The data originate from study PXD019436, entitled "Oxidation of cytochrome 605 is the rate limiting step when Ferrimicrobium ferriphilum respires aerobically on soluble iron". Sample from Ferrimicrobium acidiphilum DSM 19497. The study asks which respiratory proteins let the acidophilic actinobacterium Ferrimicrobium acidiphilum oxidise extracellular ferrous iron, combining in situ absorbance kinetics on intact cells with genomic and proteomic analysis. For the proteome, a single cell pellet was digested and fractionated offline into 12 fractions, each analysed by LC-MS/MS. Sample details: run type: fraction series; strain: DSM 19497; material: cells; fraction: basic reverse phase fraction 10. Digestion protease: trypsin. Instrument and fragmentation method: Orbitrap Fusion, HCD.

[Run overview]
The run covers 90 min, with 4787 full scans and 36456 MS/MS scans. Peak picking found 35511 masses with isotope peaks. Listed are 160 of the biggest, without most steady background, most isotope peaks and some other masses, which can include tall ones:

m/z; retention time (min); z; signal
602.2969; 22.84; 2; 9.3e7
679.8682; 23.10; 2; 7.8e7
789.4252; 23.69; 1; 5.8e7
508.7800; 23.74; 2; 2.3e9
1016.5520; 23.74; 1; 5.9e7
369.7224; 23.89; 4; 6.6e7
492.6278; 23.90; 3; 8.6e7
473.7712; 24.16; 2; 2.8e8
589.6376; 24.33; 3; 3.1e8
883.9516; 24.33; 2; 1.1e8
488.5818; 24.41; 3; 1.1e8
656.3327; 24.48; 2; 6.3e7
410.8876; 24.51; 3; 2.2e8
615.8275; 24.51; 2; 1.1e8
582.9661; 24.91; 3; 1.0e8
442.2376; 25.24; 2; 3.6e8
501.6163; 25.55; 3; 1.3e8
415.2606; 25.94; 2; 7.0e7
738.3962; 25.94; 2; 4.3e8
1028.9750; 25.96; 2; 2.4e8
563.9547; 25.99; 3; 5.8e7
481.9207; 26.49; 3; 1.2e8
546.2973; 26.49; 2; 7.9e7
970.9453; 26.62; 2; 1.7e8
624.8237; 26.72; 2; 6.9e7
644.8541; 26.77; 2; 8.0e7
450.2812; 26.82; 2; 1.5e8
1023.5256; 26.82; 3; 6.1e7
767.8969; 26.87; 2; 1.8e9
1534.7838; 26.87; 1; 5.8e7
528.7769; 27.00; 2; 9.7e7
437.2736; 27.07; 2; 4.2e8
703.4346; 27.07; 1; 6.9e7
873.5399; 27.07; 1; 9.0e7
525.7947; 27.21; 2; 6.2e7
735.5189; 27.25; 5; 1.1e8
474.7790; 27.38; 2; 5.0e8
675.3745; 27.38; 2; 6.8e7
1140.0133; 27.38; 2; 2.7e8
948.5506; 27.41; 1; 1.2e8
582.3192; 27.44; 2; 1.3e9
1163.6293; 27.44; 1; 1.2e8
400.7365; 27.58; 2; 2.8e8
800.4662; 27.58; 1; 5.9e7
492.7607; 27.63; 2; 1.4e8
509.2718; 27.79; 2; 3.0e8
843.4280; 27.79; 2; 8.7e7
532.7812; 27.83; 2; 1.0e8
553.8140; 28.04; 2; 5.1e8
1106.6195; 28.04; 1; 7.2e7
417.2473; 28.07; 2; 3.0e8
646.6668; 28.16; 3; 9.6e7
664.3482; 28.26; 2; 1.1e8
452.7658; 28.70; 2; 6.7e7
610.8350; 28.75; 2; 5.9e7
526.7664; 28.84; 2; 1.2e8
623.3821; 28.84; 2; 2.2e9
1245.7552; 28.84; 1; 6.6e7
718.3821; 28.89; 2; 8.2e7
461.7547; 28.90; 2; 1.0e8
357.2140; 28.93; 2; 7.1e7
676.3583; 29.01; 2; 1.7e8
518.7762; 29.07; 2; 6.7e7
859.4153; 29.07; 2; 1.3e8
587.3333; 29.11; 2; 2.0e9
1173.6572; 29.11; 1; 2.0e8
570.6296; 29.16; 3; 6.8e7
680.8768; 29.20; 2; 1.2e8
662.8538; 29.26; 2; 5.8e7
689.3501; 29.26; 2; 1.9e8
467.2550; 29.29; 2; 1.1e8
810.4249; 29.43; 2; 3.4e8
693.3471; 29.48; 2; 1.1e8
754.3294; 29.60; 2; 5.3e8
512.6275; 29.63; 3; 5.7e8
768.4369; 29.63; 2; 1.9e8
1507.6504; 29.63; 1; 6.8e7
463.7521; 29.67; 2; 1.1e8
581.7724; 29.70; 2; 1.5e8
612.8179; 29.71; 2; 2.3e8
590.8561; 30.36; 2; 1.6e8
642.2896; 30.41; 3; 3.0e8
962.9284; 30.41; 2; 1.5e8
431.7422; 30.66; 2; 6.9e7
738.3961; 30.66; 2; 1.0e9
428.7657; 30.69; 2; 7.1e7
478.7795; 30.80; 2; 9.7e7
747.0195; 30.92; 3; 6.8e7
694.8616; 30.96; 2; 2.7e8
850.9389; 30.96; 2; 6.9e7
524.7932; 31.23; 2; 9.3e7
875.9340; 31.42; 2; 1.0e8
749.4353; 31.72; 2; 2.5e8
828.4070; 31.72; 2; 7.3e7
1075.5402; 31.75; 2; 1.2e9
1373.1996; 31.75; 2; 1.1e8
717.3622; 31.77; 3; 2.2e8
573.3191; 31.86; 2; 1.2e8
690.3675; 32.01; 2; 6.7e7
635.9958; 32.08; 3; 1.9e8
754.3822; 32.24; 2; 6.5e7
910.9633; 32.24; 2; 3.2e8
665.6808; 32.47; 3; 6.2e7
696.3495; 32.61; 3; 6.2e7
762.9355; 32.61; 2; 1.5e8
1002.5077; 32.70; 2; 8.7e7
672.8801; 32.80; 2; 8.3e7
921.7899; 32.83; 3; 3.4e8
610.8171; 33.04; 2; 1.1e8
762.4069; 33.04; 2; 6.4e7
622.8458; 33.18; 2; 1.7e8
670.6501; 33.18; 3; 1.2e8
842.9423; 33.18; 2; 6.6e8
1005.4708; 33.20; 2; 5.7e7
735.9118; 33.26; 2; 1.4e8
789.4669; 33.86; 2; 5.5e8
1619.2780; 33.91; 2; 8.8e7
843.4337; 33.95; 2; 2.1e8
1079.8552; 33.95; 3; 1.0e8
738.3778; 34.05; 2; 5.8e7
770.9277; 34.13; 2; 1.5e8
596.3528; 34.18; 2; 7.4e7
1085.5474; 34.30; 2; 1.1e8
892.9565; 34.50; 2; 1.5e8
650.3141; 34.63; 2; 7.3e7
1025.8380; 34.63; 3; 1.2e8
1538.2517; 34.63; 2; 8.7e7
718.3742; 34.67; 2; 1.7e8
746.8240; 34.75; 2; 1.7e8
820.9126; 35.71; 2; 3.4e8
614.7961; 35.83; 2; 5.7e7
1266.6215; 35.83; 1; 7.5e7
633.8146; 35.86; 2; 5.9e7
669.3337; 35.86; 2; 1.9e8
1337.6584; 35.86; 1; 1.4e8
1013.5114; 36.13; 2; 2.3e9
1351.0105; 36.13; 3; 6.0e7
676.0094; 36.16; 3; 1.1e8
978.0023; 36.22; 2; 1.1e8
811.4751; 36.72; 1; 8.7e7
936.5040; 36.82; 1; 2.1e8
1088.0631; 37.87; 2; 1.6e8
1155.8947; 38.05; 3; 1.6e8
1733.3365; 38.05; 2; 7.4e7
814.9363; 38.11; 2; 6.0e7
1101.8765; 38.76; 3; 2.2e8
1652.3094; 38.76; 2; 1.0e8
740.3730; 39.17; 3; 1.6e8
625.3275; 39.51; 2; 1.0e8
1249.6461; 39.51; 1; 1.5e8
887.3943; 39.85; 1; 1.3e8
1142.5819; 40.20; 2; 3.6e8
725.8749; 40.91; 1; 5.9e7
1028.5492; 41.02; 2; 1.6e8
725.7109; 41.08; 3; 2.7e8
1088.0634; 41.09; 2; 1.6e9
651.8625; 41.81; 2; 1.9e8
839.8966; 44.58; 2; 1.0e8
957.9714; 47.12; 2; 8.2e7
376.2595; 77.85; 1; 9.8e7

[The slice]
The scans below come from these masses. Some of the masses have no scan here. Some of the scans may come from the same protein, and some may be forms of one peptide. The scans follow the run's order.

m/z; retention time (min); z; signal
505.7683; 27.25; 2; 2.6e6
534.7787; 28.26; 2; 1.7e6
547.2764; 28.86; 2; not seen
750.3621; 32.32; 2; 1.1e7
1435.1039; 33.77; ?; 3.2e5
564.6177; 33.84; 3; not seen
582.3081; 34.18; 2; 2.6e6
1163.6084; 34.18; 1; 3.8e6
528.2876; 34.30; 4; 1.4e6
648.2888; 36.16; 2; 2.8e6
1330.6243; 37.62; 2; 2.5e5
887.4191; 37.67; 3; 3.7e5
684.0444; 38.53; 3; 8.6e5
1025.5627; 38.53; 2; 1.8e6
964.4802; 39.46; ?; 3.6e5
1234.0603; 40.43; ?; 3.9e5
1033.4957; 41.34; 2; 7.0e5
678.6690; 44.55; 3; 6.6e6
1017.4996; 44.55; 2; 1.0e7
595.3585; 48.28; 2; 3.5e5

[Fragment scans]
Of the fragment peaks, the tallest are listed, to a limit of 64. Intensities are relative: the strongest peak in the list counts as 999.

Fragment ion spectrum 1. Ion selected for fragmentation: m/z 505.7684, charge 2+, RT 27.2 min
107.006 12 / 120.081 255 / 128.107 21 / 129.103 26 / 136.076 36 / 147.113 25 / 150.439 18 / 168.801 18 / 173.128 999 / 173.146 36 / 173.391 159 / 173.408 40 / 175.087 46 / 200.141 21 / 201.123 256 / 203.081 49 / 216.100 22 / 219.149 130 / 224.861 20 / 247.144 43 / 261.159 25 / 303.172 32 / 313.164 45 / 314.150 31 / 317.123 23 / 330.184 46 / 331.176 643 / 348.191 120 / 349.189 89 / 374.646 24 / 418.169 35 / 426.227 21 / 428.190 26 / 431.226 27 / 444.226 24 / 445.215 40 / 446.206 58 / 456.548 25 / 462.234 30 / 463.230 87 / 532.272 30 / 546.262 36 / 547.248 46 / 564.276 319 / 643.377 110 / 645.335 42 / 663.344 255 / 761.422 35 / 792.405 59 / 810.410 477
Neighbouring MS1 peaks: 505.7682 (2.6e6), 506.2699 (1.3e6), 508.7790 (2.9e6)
Matched peaks: immonium F 120.081, y1-H2O 129.103, y1 147.113, a2 173.128, b2 201.123, int. FV-CO 219.149, int. FV 247.144, int. LF 261.159, int. NW[Oxidation] 317.123, b3-H2O 330.184, y2-H2O 331.176, b3 348.191, y2 349.189, int. TNW[Oxidation] 418.169, y3-H2O 445.215, y3-NH3 446.206, int. FVTN 462.234, y3 463.230, y4-H2O 546.262, y4-NH3 547.248, y4 564.276, y5 663.344, y6-H2O 792.405, y6 810.410
Assignment: SLFVTNW[Oxidation]K
Confidence in the match: very likely
Not ruled out: none
From: Cytochrome bc1 complex Rieske iron-sulfur subunit (aioB, A0A0D8FXA0)

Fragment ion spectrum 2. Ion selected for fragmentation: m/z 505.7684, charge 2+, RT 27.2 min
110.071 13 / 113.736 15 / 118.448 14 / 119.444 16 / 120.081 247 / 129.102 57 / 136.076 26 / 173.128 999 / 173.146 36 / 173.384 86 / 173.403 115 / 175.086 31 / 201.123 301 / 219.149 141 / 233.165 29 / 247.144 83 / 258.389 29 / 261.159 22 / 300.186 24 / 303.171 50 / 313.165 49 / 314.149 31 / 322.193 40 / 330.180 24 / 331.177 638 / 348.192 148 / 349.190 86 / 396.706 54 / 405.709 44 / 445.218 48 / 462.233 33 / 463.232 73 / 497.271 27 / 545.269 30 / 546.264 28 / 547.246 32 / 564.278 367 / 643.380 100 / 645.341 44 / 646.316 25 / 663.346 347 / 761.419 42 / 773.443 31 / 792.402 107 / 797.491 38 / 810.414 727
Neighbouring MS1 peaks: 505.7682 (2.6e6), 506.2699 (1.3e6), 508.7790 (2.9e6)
The same precursor as scan 1 and at about the same time. Recurring here: scan 1's b2, b3, y2, y3, y4, y5 and y6.
Matched peaks: immonium F 120.081, y1-H2O 129.102, a2 173.128, b2 201.123, int. FV-CO 219.149, int. LF-CO 233.165, int. FV 247.144, int. LF 261.159, b3-H2O 330.180, y2-H2O 331.177, b3 348.192, y2 349.190, y6-H2O²⁺ 396.706, y6²⁺ 405.709, y3-H2O 445.218, int. FVTN 462.233, y3 463.232, y4-H2O 546.264, y4-NH3 547.246, y4 564.278, y5-H2O 645.341, y5-NH3 646.316, y5 663.346, y6-H2O 792.402, y6 810.414
Assignment: SLFVTNW[Oxidation]K
Confidence in the match: likely
Not ruled out: none
From: Cytochrome bc1 complex Rieske iron-sulfur subunit (aioB, A0A0D8FXA0), if the peptide is right

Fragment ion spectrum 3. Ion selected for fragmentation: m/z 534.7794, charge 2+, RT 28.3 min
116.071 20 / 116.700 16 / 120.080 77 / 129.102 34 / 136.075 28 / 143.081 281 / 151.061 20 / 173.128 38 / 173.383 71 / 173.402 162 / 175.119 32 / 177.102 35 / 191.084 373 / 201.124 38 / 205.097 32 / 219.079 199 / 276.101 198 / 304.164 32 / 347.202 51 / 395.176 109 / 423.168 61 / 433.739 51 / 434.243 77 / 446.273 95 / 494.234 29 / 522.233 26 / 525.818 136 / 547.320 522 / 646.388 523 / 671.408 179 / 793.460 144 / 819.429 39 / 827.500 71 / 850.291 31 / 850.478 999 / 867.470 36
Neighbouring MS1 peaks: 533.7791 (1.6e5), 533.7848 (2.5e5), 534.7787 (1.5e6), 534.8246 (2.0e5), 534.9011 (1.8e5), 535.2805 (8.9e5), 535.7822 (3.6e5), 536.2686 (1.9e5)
Matched peaks: immonium F 120.080, int. VT-CO 173.128, y1 175.119, int. GF-CO 177.102, a2 191.084, int. VT 201.124, int. GF 205.097, b2 219.079, b3 276.101, int. GFV 304.164, y3 347.202, a4 395.176, b4 423.168, y4 446.273, b5 522.233, y5 547.320, y6 646.388, y7 793.460, y8 850.478
Assignment: SMGFVTVTAR
Confidence in the match: near certain
Not ruled out: none
From: Acyl-coenzyme A thioesterase THEM4 (FEAC_08760, A0A0D8FYJ2)

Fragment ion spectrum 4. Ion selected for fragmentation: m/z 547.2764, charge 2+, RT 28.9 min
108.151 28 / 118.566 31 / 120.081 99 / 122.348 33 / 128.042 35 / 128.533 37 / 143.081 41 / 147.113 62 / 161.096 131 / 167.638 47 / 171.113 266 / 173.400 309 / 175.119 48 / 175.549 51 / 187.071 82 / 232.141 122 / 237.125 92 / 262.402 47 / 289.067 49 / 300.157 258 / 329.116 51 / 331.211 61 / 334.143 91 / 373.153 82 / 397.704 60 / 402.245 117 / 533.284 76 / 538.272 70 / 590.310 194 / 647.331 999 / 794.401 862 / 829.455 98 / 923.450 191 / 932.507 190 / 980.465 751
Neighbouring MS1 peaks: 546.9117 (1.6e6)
Matched peaks: immonium F 120.081, b2 171.113, y1 175.119, int. GE 187.071, y2 232.141, b3 300.157, y3 331.211, int. GEF 334.143, y8²⁺ 397.704, y4 402.245, y5 533.284, parent-H2O²⁺ 538.272, y6 590.310, y7 647.331, y8 794.401, y9 923.450, y10 980.465
Assignment: IGEFGGMAVGR
Confidence in the match: near certain
Not ruled out: none
From: enoyl-CoA hydratase (echA82, A0A0D8FW71)

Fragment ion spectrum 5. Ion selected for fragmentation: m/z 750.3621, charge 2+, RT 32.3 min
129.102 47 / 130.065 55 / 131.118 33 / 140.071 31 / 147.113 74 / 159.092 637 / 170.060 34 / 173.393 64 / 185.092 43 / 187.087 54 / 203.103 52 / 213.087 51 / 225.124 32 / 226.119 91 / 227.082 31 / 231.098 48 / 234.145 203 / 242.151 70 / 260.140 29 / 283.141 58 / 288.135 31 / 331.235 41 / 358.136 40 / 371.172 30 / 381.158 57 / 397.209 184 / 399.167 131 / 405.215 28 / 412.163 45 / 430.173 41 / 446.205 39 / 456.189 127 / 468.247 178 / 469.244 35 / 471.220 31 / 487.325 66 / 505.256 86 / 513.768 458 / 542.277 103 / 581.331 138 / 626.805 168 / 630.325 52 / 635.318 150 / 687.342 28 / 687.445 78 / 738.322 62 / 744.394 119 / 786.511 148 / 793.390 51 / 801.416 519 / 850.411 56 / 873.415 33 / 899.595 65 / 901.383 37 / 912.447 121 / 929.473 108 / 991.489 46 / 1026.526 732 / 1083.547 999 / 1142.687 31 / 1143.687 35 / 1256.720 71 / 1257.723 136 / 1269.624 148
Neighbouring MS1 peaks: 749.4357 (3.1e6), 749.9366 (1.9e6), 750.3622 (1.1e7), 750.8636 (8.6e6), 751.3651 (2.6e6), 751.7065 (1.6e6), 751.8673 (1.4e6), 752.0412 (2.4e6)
Matched peaks: y1-H2O 129.102, y1 147.113, immonium W 159.092, a2 203.103, b2-H2O 213.087, int. PQ 226.119, b2 231.098, y2 234.145, int. TW-CO 260.140, int. GPQ 283.141, int. TW 288.135, y3 397.209, b3-H2O 399.167, int. GYLA 405.215, int. PQGY 446.205, b4-H2O 456.189, y4 468.247, y9-NH3²⁺ 505.256, y9²⁺ 513.768, y10²⁺ 542.277, y5 581.331, y11-NH3²⁺ 626.805, int. PQGYLA 630.325, y11²⁺ 635.318, b7-H2O 738.322, y6 744.394, y7 801.416, b8-H2O 901.383, y8-NH3 912.447, y8 929.473, y9 1026.526, y10 1083.547, y11 1269.624
Assignment: ETWGPQGYLAYSK
Confidence in the match: near certain
Not ruled out: none
From: Cytochrome bc1 complex Rieske iron-sulfur subunit (aioB, A0A0D8FXA0)
Apparently also in the isolation window: LQNDQIVTVGVLAK, charge 2, m/z 749.43; its peaks: b2 242.151, y3 331.235, b4 471.220, y5 487.325, y7 687.445, y8 786.511, y9 899.595, y11 1142.687, y12 1256.720

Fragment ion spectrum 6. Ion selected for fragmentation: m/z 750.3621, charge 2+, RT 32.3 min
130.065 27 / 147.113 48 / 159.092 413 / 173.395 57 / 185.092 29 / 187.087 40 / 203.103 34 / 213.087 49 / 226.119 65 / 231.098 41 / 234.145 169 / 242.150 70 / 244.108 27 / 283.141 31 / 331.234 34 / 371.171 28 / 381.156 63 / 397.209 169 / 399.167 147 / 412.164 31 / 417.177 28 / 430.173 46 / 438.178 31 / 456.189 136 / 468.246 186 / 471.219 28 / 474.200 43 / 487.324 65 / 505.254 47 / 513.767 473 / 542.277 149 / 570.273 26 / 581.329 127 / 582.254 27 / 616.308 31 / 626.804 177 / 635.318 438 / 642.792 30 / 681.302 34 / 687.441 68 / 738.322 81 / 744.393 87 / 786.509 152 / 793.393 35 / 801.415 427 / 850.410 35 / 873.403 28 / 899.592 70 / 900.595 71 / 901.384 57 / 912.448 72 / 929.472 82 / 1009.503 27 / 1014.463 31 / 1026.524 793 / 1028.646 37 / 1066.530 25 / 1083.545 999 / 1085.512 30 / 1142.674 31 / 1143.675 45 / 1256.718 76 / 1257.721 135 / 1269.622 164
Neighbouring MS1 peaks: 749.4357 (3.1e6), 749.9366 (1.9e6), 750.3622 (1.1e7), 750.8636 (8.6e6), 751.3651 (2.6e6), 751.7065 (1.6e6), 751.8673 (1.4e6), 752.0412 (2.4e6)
The same precursor as scan 5 and at about the same time. The peaks in common include that scan's y7, y8, y9, y9²⁺, y10, y10²⁺, y11 and y11²⁺.
Matched peaks: y1 147.113, immonium W 159.092, a2 203.103, b2-H2O 213.087, int. PQ 226.119, b2 231.098, y2 234.145, int. WG 244.108, int. GPQ 283.141, y3 397.209, b3-H2O 399.167, b3 417.177, b4-H2O 456.189, y4 468.246, b4 474.200, y9-NH3²⁺ 505.254, y9²⁺ 513.767, y10²⁺ 542.277, y5 581.329, y11-NH3²⁺ 626.804, y11²⁺ 635.318, b6-H2O 681.302, b7-H2O 738.322, y6 744.393, y7 801.415, b8-H2O 901.384, y8-NH3 912.448, y8 929.472, y9-NH3 1009.503, b9-H2O 1014.463, y9 1026.524, y10-NH3 1066.530, y10 1083.545, b10-H2O 1085.512, y11 1269.622
Assignment: ETWGPQGYLAYSK
Confidence in the match: near certain
Not ruled out: none
From: Cytochrome bc1 complex Rieske iron-sulfur subunit (aioB, A0A0D8FXA0)
Apparently also in the isolation window: LQNDQIVTVGVLAK, charge 2, m/z 749.43; its peaks: b2 242.150, y3 331.234, b4 471.219, y5 487.324, y7 687.441, y8 786.509, y9 899.592, y11 1142.674, y12 1256.718

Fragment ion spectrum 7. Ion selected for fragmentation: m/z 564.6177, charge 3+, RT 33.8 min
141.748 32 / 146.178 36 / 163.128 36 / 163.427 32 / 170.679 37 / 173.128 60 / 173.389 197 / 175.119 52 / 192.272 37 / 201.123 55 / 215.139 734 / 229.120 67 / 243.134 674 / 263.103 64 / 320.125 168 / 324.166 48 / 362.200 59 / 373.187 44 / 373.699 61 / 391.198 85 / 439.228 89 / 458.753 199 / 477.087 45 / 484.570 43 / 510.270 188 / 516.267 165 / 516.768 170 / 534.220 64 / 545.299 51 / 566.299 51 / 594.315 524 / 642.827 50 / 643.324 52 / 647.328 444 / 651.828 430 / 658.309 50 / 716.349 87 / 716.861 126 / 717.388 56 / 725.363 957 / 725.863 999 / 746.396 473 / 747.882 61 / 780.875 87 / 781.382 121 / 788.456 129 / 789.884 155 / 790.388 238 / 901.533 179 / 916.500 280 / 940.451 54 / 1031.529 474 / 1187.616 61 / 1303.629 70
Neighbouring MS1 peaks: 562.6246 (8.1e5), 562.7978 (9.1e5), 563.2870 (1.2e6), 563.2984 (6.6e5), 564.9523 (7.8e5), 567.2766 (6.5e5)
Matched peaks: y1 175.119, a2 215.139, b2 243.134, int. FD 263.103, int. FDG 320.125, y5²⁺ 324.166, y6²⁺ 373.699, y3 439.228, y8²⁺ 458.753, y4 510.270, y9²⁺ 516.267, y9²⁺ iso1 516.768, y11²⁺ 594.315, y12-H2O²⁺ 642.827, y12-H2O²⁺ iso1 643.324, y5 647.328, y12²⁺ 651.828, y13-H2O²⁺ 716.349, y13²⁺ 725.363, y13²⁺ iso1 725.863, y6 746.396, y14-H2O²⁺ 780.875, y14-H2O²⁺ iso1 781.382, y14²⁺ 789.884, y14²⁺ iso1 790.388, y8 916.500, y9 1031.529, y11 1187.616
Assignment: LEFDGVDGIVHATYR
Confidence in the match: near certain
Not ruled out: none
From: Acyl-coenzyme A thioesterase THEM4 (FEAC_08760, A0A0D8FYJ2)

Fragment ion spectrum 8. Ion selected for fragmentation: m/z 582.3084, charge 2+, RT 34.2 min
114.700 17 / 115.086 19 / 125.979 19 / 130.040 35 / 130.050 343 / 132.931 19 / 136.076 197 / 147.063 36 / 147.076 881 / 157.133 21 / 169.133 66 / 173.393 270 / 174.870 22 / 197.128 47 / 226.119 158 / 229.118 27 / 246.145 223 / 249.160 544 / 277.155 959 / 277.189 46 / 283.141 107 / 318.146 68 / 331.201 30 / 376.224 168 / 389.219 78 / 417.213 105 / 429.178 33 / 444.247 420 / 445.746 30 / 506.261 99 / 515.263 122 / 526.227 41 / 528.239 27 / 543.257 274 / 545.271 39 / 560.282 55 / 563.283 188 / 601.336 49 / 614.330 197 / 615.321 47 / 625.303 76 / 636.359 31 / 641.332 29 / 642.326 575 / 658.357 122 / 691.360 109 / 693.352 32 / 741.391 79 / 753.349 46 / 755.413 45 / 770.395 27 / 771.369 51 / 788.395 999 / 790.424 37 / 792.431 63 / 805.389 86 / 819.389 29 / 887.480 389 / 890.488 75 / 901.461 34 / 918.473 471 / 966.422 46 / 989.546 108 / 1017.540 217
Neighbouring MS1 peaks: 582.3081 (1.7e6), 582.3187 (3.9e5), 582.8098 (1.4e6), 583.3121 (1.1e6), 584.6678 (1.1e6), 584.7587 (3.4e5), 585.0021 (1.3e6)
Matched peaks: y1-NH3 130.050, immonium Y 136.076, y1 147.076, int. VP-CO 169.133, int. VP 197.128, int. PQ 226.119, y2-NH3 229.118, y2 246.145, a2 249.160, b2 277.155, int. PQG 283.141, int. GPY 318.146, b3 376.224, int. GPYV 417.213, y4 506.261, int. PQGPY 543.257, y5 563.283, b5 601.336, b6-NH3 641.332, int. PQGPYV 642.326, b6 658.357, b7 755.413, y7-NH3 771.369, y7 788.395, b8 918.473, a9 989.546, b9 1017.540
Assignment: YLVPQGPYVQ
Confidence in the match: near certain
Not ruled out: none
From: Cytochrome bc1 complex Rieske iron-sulfur subunit (aioB, A0A0D8FXA0)

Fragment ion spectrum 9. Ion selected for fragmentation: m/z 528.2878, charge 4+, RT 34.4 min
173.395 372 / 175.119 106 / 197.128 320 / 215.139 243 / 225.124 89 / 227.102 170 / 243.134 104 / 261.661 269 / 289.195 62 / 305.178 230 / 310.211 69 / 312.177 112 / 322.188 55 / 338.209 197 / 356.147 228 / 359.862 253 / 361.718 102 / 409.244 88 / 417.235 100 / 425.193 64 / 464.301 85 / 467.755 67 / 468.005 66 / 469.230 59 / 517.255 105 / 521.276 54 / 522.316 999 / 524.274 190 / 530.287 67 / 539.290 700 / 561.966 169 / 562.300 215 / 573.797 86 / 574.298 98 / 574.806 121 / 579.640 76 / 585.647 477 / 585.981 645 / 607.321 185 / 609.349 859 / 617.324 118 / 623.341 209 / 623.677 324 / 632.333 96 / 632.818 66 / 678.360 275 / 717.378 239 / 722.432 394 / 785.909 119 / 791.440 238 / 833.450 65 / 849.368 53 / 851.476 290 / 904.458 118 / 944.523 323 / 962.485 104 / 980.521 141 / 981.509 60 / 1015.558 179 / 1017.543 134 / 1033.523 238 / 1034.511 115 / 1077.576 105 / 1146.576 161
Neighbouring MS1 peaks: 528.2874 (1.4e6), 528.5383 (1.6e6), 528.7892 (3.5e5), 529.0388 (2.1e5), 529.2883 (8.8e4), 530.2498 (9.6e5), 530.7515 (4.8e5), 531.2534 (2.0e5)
Matched peaks: y1 175.119, a2 215.139, b2-H2O 225.124, int. PE 227.102, b2 243.134, y4²⁺ 261.661, y5²⁺ 305.178, y2 312.177, int. ALH 322.188, b3-H2O 338.209, int. PEE 356.147, y9³⁺ 359.862, y6²⁺ 361.718, b4-H2O 409.244, y7-H2O²⁺ 417.235, y17⁴⁺ 467.755, y17⁴⁺ iso1 468.005, int. PEEL 469.230, y4 522.316, y14³⁺ 524.274, y9-H2O²⁺ 530.287, y9²⁺ 539.290, y15³⁺ 561.966, y15³⁺ iso1 562.300, y10²⁺ 574.806, y16³⁺ 585.647, y16³⁺ iso1 585.981, y5 609.349, y17³⁺ 623.341, y17³⁺ iso1 623.677, y13²⁺ 717.378, y6 722.432, y14²⁺ 785.909, y7 851.476, b9-H2O 944.523, y8 980.521, b10-H2O 1015.558, y9 1077.576
Assignment: ELLALHGIDAPEELSPLHR
Confidence in the match: near certain
Not ruled out: none
From: assimilatory sulfite reductase (ferredoxin) (cysI, A0A0D8FR12)

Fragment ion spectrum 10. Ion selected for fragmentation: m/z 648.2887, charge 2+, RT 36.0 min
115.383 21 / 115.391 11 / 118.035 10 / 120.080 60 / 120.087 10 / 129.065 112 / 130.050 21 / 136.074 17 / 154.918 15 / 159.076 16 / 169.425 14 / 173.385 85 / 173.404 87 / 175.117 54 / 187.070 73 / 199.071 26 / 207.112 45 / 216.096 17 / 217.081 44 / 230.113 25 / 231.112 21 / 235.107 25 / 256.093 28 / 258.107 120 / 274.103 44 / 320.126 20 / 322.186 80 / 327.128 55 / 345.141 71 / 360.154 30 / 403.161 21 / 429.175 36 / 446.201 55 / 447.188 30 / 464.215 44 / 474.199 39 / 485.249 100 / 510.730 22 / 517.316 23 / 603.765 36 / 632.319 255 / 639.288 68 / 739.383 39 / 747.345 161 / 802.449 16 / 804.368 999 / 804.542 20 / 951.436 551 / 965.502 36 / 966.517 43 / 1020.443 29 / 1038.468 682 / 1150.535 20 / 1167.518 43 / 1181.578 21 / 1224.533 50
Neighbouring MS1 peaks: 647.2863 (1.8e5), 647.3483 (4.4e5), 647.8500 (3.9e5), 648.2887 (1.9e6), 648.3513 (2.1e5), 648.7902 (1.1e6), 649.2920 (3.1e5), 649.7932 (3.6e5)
Matched peaks: immonium F 120.080, b2 129.065, immonium Y 136.074, int. GE-CO 159.076, y1 175.117, int. GE 187.070, int. ES-H2O 199.071, int. SF-CO 207.112, int. ES 217.081, a3 230.113, int. SF 235.107, int. GES-H2O 256.093, b3 258.107, int. GES 274.103, int. FGD 320.126, y2 322.186, b4-H2O 327.128, b4 345.141, b5-H2O 474.199, y3 485.249, y8-H2O²⁺ 510.730, y10-H2O²⁺ 603.765, y4 632.319, parent-H2O²⁺ 639.288, y5 747.345, y6 804.368, y7 951.436, y8-H2O 1020.443, y8 1038.468, y9 1167.518, y10 1224.533
Assignment: AGESFGDFYFR
Confidence in the match: near certain
Not ruled out: none
From: assimilatory sulfite reductase (ferredoxin) (cysI, A0A0D8FR12)

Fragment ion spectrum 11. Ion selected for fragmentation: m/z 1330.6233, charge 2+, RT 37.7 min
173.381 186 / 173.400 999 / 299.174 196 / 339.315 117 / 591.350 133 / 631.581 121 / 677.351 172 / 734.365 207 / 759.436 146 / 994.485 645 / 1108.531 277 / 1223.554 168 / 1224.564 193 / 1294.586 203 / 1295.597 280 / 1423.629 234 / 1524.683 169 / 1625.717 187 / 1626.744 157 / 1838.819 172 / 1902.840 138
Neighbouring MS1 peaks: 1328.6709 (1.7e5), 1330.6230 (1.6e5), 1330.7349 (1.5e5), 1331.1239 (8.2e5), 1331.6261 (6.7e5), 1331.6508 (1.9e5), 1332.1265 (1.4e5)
Matched peaks: b3 299.174, y7 677.351, y8 734.365, b7 759.436, y10 994.485, y11 1108.531, y12 1223.554, y12 iso1 1224.564, y13 1294.586, y13 iso1 1295.597, y14 1423.629, y15 1524.683, y16 1625.717
Assignment: IGQISFLEM[Oxidation]TTEADNPYGSDGLASK
Confidence in the match: very likely
Not ruled out: none
From: dCTP deaminase, dUMP-forming (dcd, A0A0D8FW78)

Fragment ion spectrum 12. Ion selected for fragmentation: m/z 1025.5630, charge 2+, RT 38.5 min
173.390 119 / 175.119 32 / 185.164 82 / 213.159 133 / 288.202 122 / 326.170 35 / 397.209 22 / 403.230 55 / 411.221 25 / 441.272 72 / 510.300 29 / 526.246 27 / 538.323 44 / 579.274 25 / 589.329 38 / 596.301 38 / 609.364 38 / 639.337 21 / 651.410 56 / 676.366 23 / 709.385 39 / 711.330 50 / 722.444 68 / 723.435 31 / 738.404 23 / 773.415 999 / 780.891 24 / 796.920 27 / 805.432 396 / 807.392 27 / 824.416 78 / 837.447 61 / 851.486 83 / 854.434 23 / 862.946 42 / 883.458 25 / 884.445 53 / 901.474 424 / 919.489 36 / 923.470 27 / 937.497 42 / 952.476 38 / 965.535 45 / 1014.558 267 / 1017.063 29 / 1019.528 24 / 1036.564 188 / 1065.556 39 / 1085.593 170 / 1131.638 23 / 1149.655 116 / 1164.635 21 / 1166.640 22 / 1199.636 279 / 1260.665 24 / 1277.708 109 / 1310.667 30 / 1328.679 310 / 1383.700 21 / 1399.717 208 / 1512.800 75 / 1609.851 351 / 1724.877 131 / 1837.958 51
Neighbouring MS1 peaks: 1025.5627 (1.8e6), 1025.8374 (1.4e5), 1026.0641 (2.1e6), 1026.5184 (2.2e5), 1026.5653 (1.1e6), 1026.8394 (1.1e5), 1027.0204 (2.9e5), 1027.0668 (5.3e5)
Matched peaks: y1 175.119, a2 185.164, b2 213.159, y2 288.202, int. IDP 326.170, int. DPLA 397.209, y3 403.230, int. PLAE 411.221, b4 441.272, b5 538.323, y5 589.329, int. PLAENA 596.301, b6 651.410, y6 676.366, b7 722.444, y7 773.415, y15-NH3²⁺ 796.920, y15²⁺ 805.432, b8 851.486, y16-NH3²⁺ 854.434, y16²⁺ 862.946, y8-H2O 883.458, y8-NH3 884.445, y8 901.474, y17²⁺ 919.489, b9 965.535, y9 1014.558, b10 1036.564, y10 1085.593, b11-H2O 1131.638, b11 1149.655, y11 1199.636, b12 1277.708, y12-H2O 1310.667, y12 1328.679, y13 1399.717, y14 1512.800, y15 1609.851, y16 1724.877, y17 1837.958
Assignment: VIIDPLAENAIQPSSVDLR
Confidence in the match: near certain
Not ruled out: none
From: dCTP deaminase, dUMP-forming (dcd, A0A0D8FW78)

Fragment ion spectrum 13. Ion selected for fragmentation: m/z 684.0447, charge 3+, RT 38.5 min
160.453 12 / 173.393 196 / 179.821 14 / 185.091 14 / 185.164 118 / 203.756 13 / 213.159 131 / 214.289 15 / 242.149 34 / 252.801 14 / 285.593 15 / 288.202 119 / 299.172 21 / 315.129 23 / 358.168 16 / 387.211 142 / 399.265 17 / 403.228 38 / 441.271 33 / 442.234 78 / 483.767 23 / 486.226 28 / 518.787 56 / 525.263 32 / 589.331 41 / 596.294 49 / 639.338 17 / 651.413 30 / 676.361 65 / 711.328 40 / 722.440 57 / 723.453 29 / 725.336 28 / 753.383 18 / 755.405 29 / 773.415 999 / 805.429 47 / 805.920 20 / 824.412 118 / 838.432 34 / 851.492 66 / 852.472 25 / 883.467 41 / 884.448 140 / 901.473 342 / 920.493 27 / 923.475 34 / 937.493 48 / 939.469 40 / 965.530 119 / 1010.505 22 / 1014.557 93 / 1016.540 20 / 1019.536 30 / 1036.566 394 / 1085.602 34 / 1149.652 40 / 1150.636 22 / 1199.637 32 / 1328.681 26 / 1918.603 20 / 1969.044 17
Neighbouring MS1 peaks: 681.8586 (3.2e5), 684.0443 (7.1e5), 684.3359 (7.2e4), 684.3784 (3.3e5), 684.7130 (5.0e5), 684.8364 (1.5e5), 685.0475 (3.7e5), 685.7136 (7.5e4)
The same neutral mass as scan 12, in a different charge state and at about the same time. Recurring here: scan 12's y6, y7, y8, y9, y10, y11, y12 and y15²⁺.
Matched peaks: int. PS 185.091, a2 185.164, b2 213.159, int. IQ 242.149, y2 288.202, int. NAI 299.172, int. AEN 315.129, y7²⁺ 387.211, y3 403.228, b4 441.271, y8-H2O²⁺ 442.234, int. PLAEN 525.263, y5 589.331, b6 651.413, y6 676.361, b7 722.440, y7-H2O 755.405, y7 773.415, y15²⁺ 805.429, b8 851.492, y8-H2O 883.467, y8-NH3 884.448, y8 901.473, b9 965.530, y9 1014.557, b10-NH3 1019.536, b10 1036.566, y10 1085.602, b11 1149.652, y11 1199.637, y12 1328.681
Assignment: VIIDPLAENAIQPSSVDLR
Confidence in the match: near certain
Not ruled out: none
From: dCTP deaminase, dUMP-forming (dcd, A0A0D8FW78)

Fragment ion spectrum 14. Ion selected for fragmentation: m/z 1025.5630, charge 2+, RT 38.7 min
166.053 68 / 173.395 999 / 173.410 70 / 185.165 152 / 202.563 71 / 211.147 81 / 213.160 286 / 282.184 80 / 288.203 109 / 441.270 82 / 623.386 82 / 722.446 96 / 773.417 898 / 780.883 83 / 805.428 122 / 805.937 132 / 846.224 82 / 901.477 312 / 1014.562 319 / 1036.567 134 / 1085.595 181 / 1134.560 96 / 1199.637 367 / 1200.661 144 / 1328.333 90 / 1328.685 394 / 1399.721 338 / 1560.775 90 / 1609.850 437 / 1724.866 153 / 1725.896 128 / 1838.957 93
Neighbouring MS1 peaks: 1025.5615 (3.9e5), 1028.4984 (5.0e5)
Same precursor as scan 12 and at about the same time. Recurring here: scan 12's y9, y10, y11, y12, y13, y15, y15²⁺ and y16.
Matched peaks: a2 185.165, b2 213.160, int. PLA 282.184, y2 288.203, b4 441.270, b7 722.446, y7 773.417, y15²⁺ 805.428, y15²⁺ iso1 805.937, y8 901.477, y9 1014.562, b10 1036.567, y10 1085.595, y11 1199.637, y12 1328.685, y13 1399.721, y15 1609.850, y16 1724.866
Assignment: VIIDPLAENAIQPSSVDLR
Confidence in the match: near certain
Not ruled out: none
From: dCTP deaminase, dUMP-forming (dcd, A0A0D8FW78)

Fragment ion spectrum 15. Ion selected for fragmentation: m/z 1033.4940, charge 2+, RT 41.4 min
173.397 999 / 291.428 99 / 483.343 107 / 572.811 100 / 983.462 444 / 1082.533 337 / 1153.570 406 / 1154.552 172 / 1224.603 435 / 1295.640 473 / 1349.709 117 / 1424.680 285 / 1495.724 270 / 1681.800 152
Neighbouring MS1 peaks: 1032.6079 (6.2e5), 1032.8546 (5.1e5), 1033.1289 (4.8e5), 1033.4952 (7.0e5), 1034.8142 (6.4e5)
Matched peaks: y8 983.462, y9 1082.533, y10 1153.570, y11 1224.603, y12 1295.640, y13 1424.680, y14 1495.724, y16 1681.800
Assignment: VVADGEAEAAAVAW[Dioxidation]ATEFAR
Confidence in the match: long shot
Not ruled out: none
From: enoyl-CoA hydratase (echA82, A0A0D8FW71), if the peptide is right

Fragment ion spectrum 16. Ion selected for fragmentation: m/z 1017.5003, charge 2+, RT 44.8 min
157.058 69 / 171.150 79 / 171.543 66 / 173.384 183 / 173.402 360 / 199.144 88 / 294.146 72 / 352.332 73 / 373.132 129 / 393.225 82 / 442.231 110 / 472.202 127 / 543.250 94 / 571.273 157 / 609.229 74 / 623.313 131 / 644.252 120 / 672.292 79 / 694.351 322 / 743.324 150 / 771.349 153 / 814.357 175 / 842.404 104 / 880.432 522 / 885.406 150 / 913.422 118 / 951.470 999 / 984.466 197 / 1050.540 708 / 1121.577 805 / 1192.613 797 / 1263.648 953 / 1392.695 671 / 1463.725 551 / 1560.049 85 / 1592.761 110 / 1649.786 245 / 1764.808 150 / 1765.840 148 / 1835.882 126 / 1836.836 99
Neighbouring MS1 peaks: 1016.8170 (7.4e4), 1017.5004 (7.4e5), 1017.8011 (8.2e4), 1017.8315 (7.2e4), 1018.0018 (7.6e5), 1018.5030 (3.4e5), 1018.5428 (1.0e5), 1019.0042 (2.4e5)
Matched peaks: a2 171.150, b2 199.144, y3 393.225, b5 442.231, b6 571.273, y5 623.313, y6 694.351, b8 771.349, y7 880.432, b10 913.422, y8 951.470, b11 984.466, y9 1050.540, y10 1121.577, y11 1192.613, y12 1263.648, y13 1392.695, y14 1463.725, y15 1592.761, y16 1649.786, y17 1764.808
Assignment: VVADGEAEAAAVAWATEFAR
Confidence in the match: near certain
Not ruled out: none
From: enoyl-CoA hydratase (echA82, A0A0D8FW71)

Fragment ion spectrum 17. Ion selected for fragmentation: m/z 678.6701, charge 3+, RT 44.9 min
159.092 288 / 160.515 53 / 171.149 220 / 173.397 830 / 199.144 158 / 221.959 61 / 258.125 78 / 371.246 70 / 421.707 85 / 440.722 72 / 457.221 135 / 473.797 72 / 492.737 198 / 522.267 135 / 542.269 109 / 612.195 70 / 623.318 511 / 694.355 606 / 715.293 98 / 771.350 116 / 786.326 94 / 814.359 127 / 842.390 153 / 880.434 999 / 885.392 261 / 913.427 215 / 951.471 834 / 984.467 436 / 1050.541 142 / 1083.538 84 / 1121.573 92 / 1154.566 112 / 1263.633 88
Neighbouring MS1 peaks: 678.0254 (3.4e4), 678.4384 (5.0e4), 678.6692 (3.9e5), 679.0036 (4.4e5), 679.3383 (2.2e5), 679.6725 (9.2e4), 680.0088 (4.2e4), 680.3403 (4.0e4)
Same neutral mass as scan 16, in a different charge state and at about the same time. Recurring here: that scan's b11, y5, y6, y7, y8, y9, y10 and y12.
Matched peaks: immonium W 159.092, a2 171.149, b2 199.144, int. AW 258.125, y7²⁺ 440.722, y4 522.267, y5 623.318, y6 694.355, b8 771.350, b9 842.390, y7 880.434, b10 913.427, y8 951.471, b11 984.467, y9 1050.541, b12 1083.538, y10 1121.573, b13 1154.566, y12 1263.633
Assignment: VVADGEAEAAAVAWATEFAR
Confidence in the match: near certain
Not ruled out: none
From: enoyl-CoA hydratase (echA82, A0A0D8FW71)

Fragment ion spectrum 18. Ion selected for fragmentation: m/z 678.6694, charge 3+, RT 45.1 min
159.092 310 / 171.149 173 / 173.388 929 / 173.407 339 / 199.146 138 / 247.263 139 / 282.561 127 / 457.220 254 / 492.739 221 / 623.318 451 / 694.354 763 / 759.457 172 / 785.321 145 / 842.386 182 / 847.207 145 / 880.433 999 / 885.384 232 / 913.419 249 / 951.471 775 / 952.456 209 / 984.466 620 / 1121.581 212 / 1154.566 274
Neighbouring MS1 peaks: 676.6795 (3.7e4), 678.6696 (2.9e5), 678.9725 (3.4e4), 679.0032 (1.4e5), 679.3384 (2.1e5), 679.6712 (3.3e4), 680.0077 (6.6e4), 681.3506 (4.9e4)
The same neutral mass as scan 16, at another charge and at about the same time. Shared peaks include that scan's b2, b10, b11, y5, y6, y7, y8 and y10.
Matched peaks: immonium W 159.092, a2 171.149, b2 199.146, y5 623.318, y6 694.354, b9 842.386, y7 880.433, b10 913.419, y8 951.471, b11 984.466, y10 1121.581, b13 1154.566
Assignment: VVADGEAEAAAVAWATEFAR
Confidence in the match: very likely
Not ruled out: none
From: enoyl-CoA hydratase (echA82, A0A0D8FW71)

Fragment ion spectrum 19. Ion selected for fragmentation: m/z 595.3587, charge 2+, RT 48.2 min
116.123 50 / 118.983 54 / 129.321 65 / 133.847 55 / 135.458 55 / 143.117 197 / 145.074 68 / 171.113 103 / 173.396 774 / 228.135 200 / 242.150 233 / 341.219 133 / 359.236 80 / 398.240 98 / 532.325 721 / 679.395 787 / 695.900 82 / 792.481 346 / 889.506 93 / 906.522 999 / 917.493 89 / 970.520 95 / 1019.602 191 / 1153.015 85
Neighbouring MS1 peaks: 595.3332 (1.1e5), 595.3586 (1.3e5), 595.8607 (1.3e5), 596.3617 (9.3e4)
Matched peaks: a2 143.117, b2 171.113, int. IN 228.135, int. LIN 341.219, b4 398.240, y4 532.325, y5 679.395, y6 792.481, y7 906.522, y8 1019.602
Assignment: GLINLFPFLR
Confidence in the match: near certain
Not ruled out: none
From: Cytochrome bc1 complex Rieske iron-sulfur subunit (aioB, A0A0D8FXA0)

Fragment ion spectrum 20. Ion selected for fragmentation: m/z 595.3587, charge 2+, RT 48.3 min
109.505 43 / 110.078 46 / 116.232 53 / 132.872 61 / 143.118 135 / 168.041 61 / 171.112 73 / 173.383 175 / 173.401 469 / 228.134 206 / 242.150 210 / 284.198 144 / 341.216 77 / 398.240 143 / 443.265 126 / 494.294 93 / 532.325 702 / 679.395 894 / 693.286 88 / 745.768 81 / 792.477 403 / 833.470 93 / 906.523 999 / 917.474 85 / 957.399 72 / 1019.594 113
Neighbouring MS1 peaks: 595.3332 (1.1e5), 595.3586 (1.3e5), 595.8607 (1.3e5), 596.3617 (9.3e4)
Same precursor as scan 19 and at about the same time. The peaks in common include that scan's b2, b4, y4, y5, y6 and y7.
Matched peaks: a2 143.118, b2 171.112, int. IN 228.134, b3 284.198, int. LIN 341.216, b4 398.240, b5-NH3 494.294, y4 532.325, y5 679.395, y6 792.477, y7 906.523
Assignment: GLINLFPFLR
Confidence in the match: near certain
Not ruled out: none
From: Cytochrome bc1 complex Rieske iron-sulfur subunit (aioB, A0A0D8FXA0)

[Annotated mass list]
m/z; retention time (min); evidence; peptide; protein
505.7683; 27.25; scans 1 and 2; SLFVTNW[Oxidation]K; aioB
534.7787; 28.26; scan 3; SMGFVTVTAR; Acyl-coenzyme A thioesterase THEM4 (A0A0D8FYJ2)
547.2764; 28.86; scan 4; IGEFGGMAVGR; echA82
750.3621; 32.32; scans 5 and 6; ETWGPQGYLAYSK; aioB
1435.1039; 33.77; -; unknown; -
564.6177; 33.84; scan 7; LEFDGVDGIVHATYR; Acyl-coenzyme A thioesterase THEM4 (A0A0D8FYJ2)
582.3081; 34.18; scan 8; YLVPQGPYVQ; aioB
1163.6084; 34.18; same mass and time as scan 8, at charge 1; YLVPQGPYVQ; aioB
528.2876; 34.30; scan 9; ELLALHGIDAPEELSPLHR; cysI
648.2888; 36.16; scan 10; AGESFGDFYFR; cysI
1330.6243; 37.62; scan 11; IGQISFLEM[Oxidation]TTEADNPYGSDGLASK; dcd
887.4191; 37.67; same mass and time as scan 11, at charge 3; IGQISFLEM[Oxidation]TTEADNPYGSDGLASK; dcd
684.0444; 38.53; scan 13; VIIDPLAENAIQPSSVDLR; dcd
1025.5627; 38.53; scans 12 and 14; VIIDPLAENAIQPSSVDLR; dcd
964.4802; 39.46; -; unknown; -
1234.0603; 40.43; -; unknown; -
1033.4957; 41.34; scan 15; VVADGEAEAAAVAW[Dioxidation]ATEFAR (only a guess); echA82, if the peptide is right
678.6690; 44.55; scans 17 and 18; VVADGEAEAAAVAWATEFAR; echA82
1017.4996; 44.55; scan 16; VVADGEAEAAAVAWATEFAR; echA82
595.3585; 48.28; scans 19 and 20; GLINLFPFLR; aioB

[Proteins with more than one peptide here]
- Scans 1, 5, 6, 8, 19 and 20: 4 peptides of Cytochrome bc1 complex Rieske iron-sulfur subunit (aioB, A0A0D8FXA0). These scans cover residues 72-81, 125-134, 143-150 and 209-221 of its 298 residues. Scan 2 may belong here too.
- Scans 3 and 7: 2 peptides of Acyl-coenzyme A thioesterase THEM4 (FEAC_08760, A0A0D8FYJ2). These scans cover residues 19-33 and 64-73 of its 140 residues.
- Scans 4, 16, 17 and 18: 2 peptides of enoyl-CoA hydratase (echA82, A0A0D8FW71). These scans cover residues 65-75 and 177-196 of its 257 residues. Scan 15 may belong here too.
- Scans 9 and 10: 2 peptides of assimilatory sulfite reductase (ferredoxin) (cysI, A0A0D8FR12). These scans cover residues 442-460 and 575-585 of its 609 residues.
- Scans 11, 12, 13 and 14: 2 peptides of dCTP deaminase, dUMP-forming (dcd, A0A0D8FW78). These scans cover residues 17-35 and 146-170 of its 186 residues.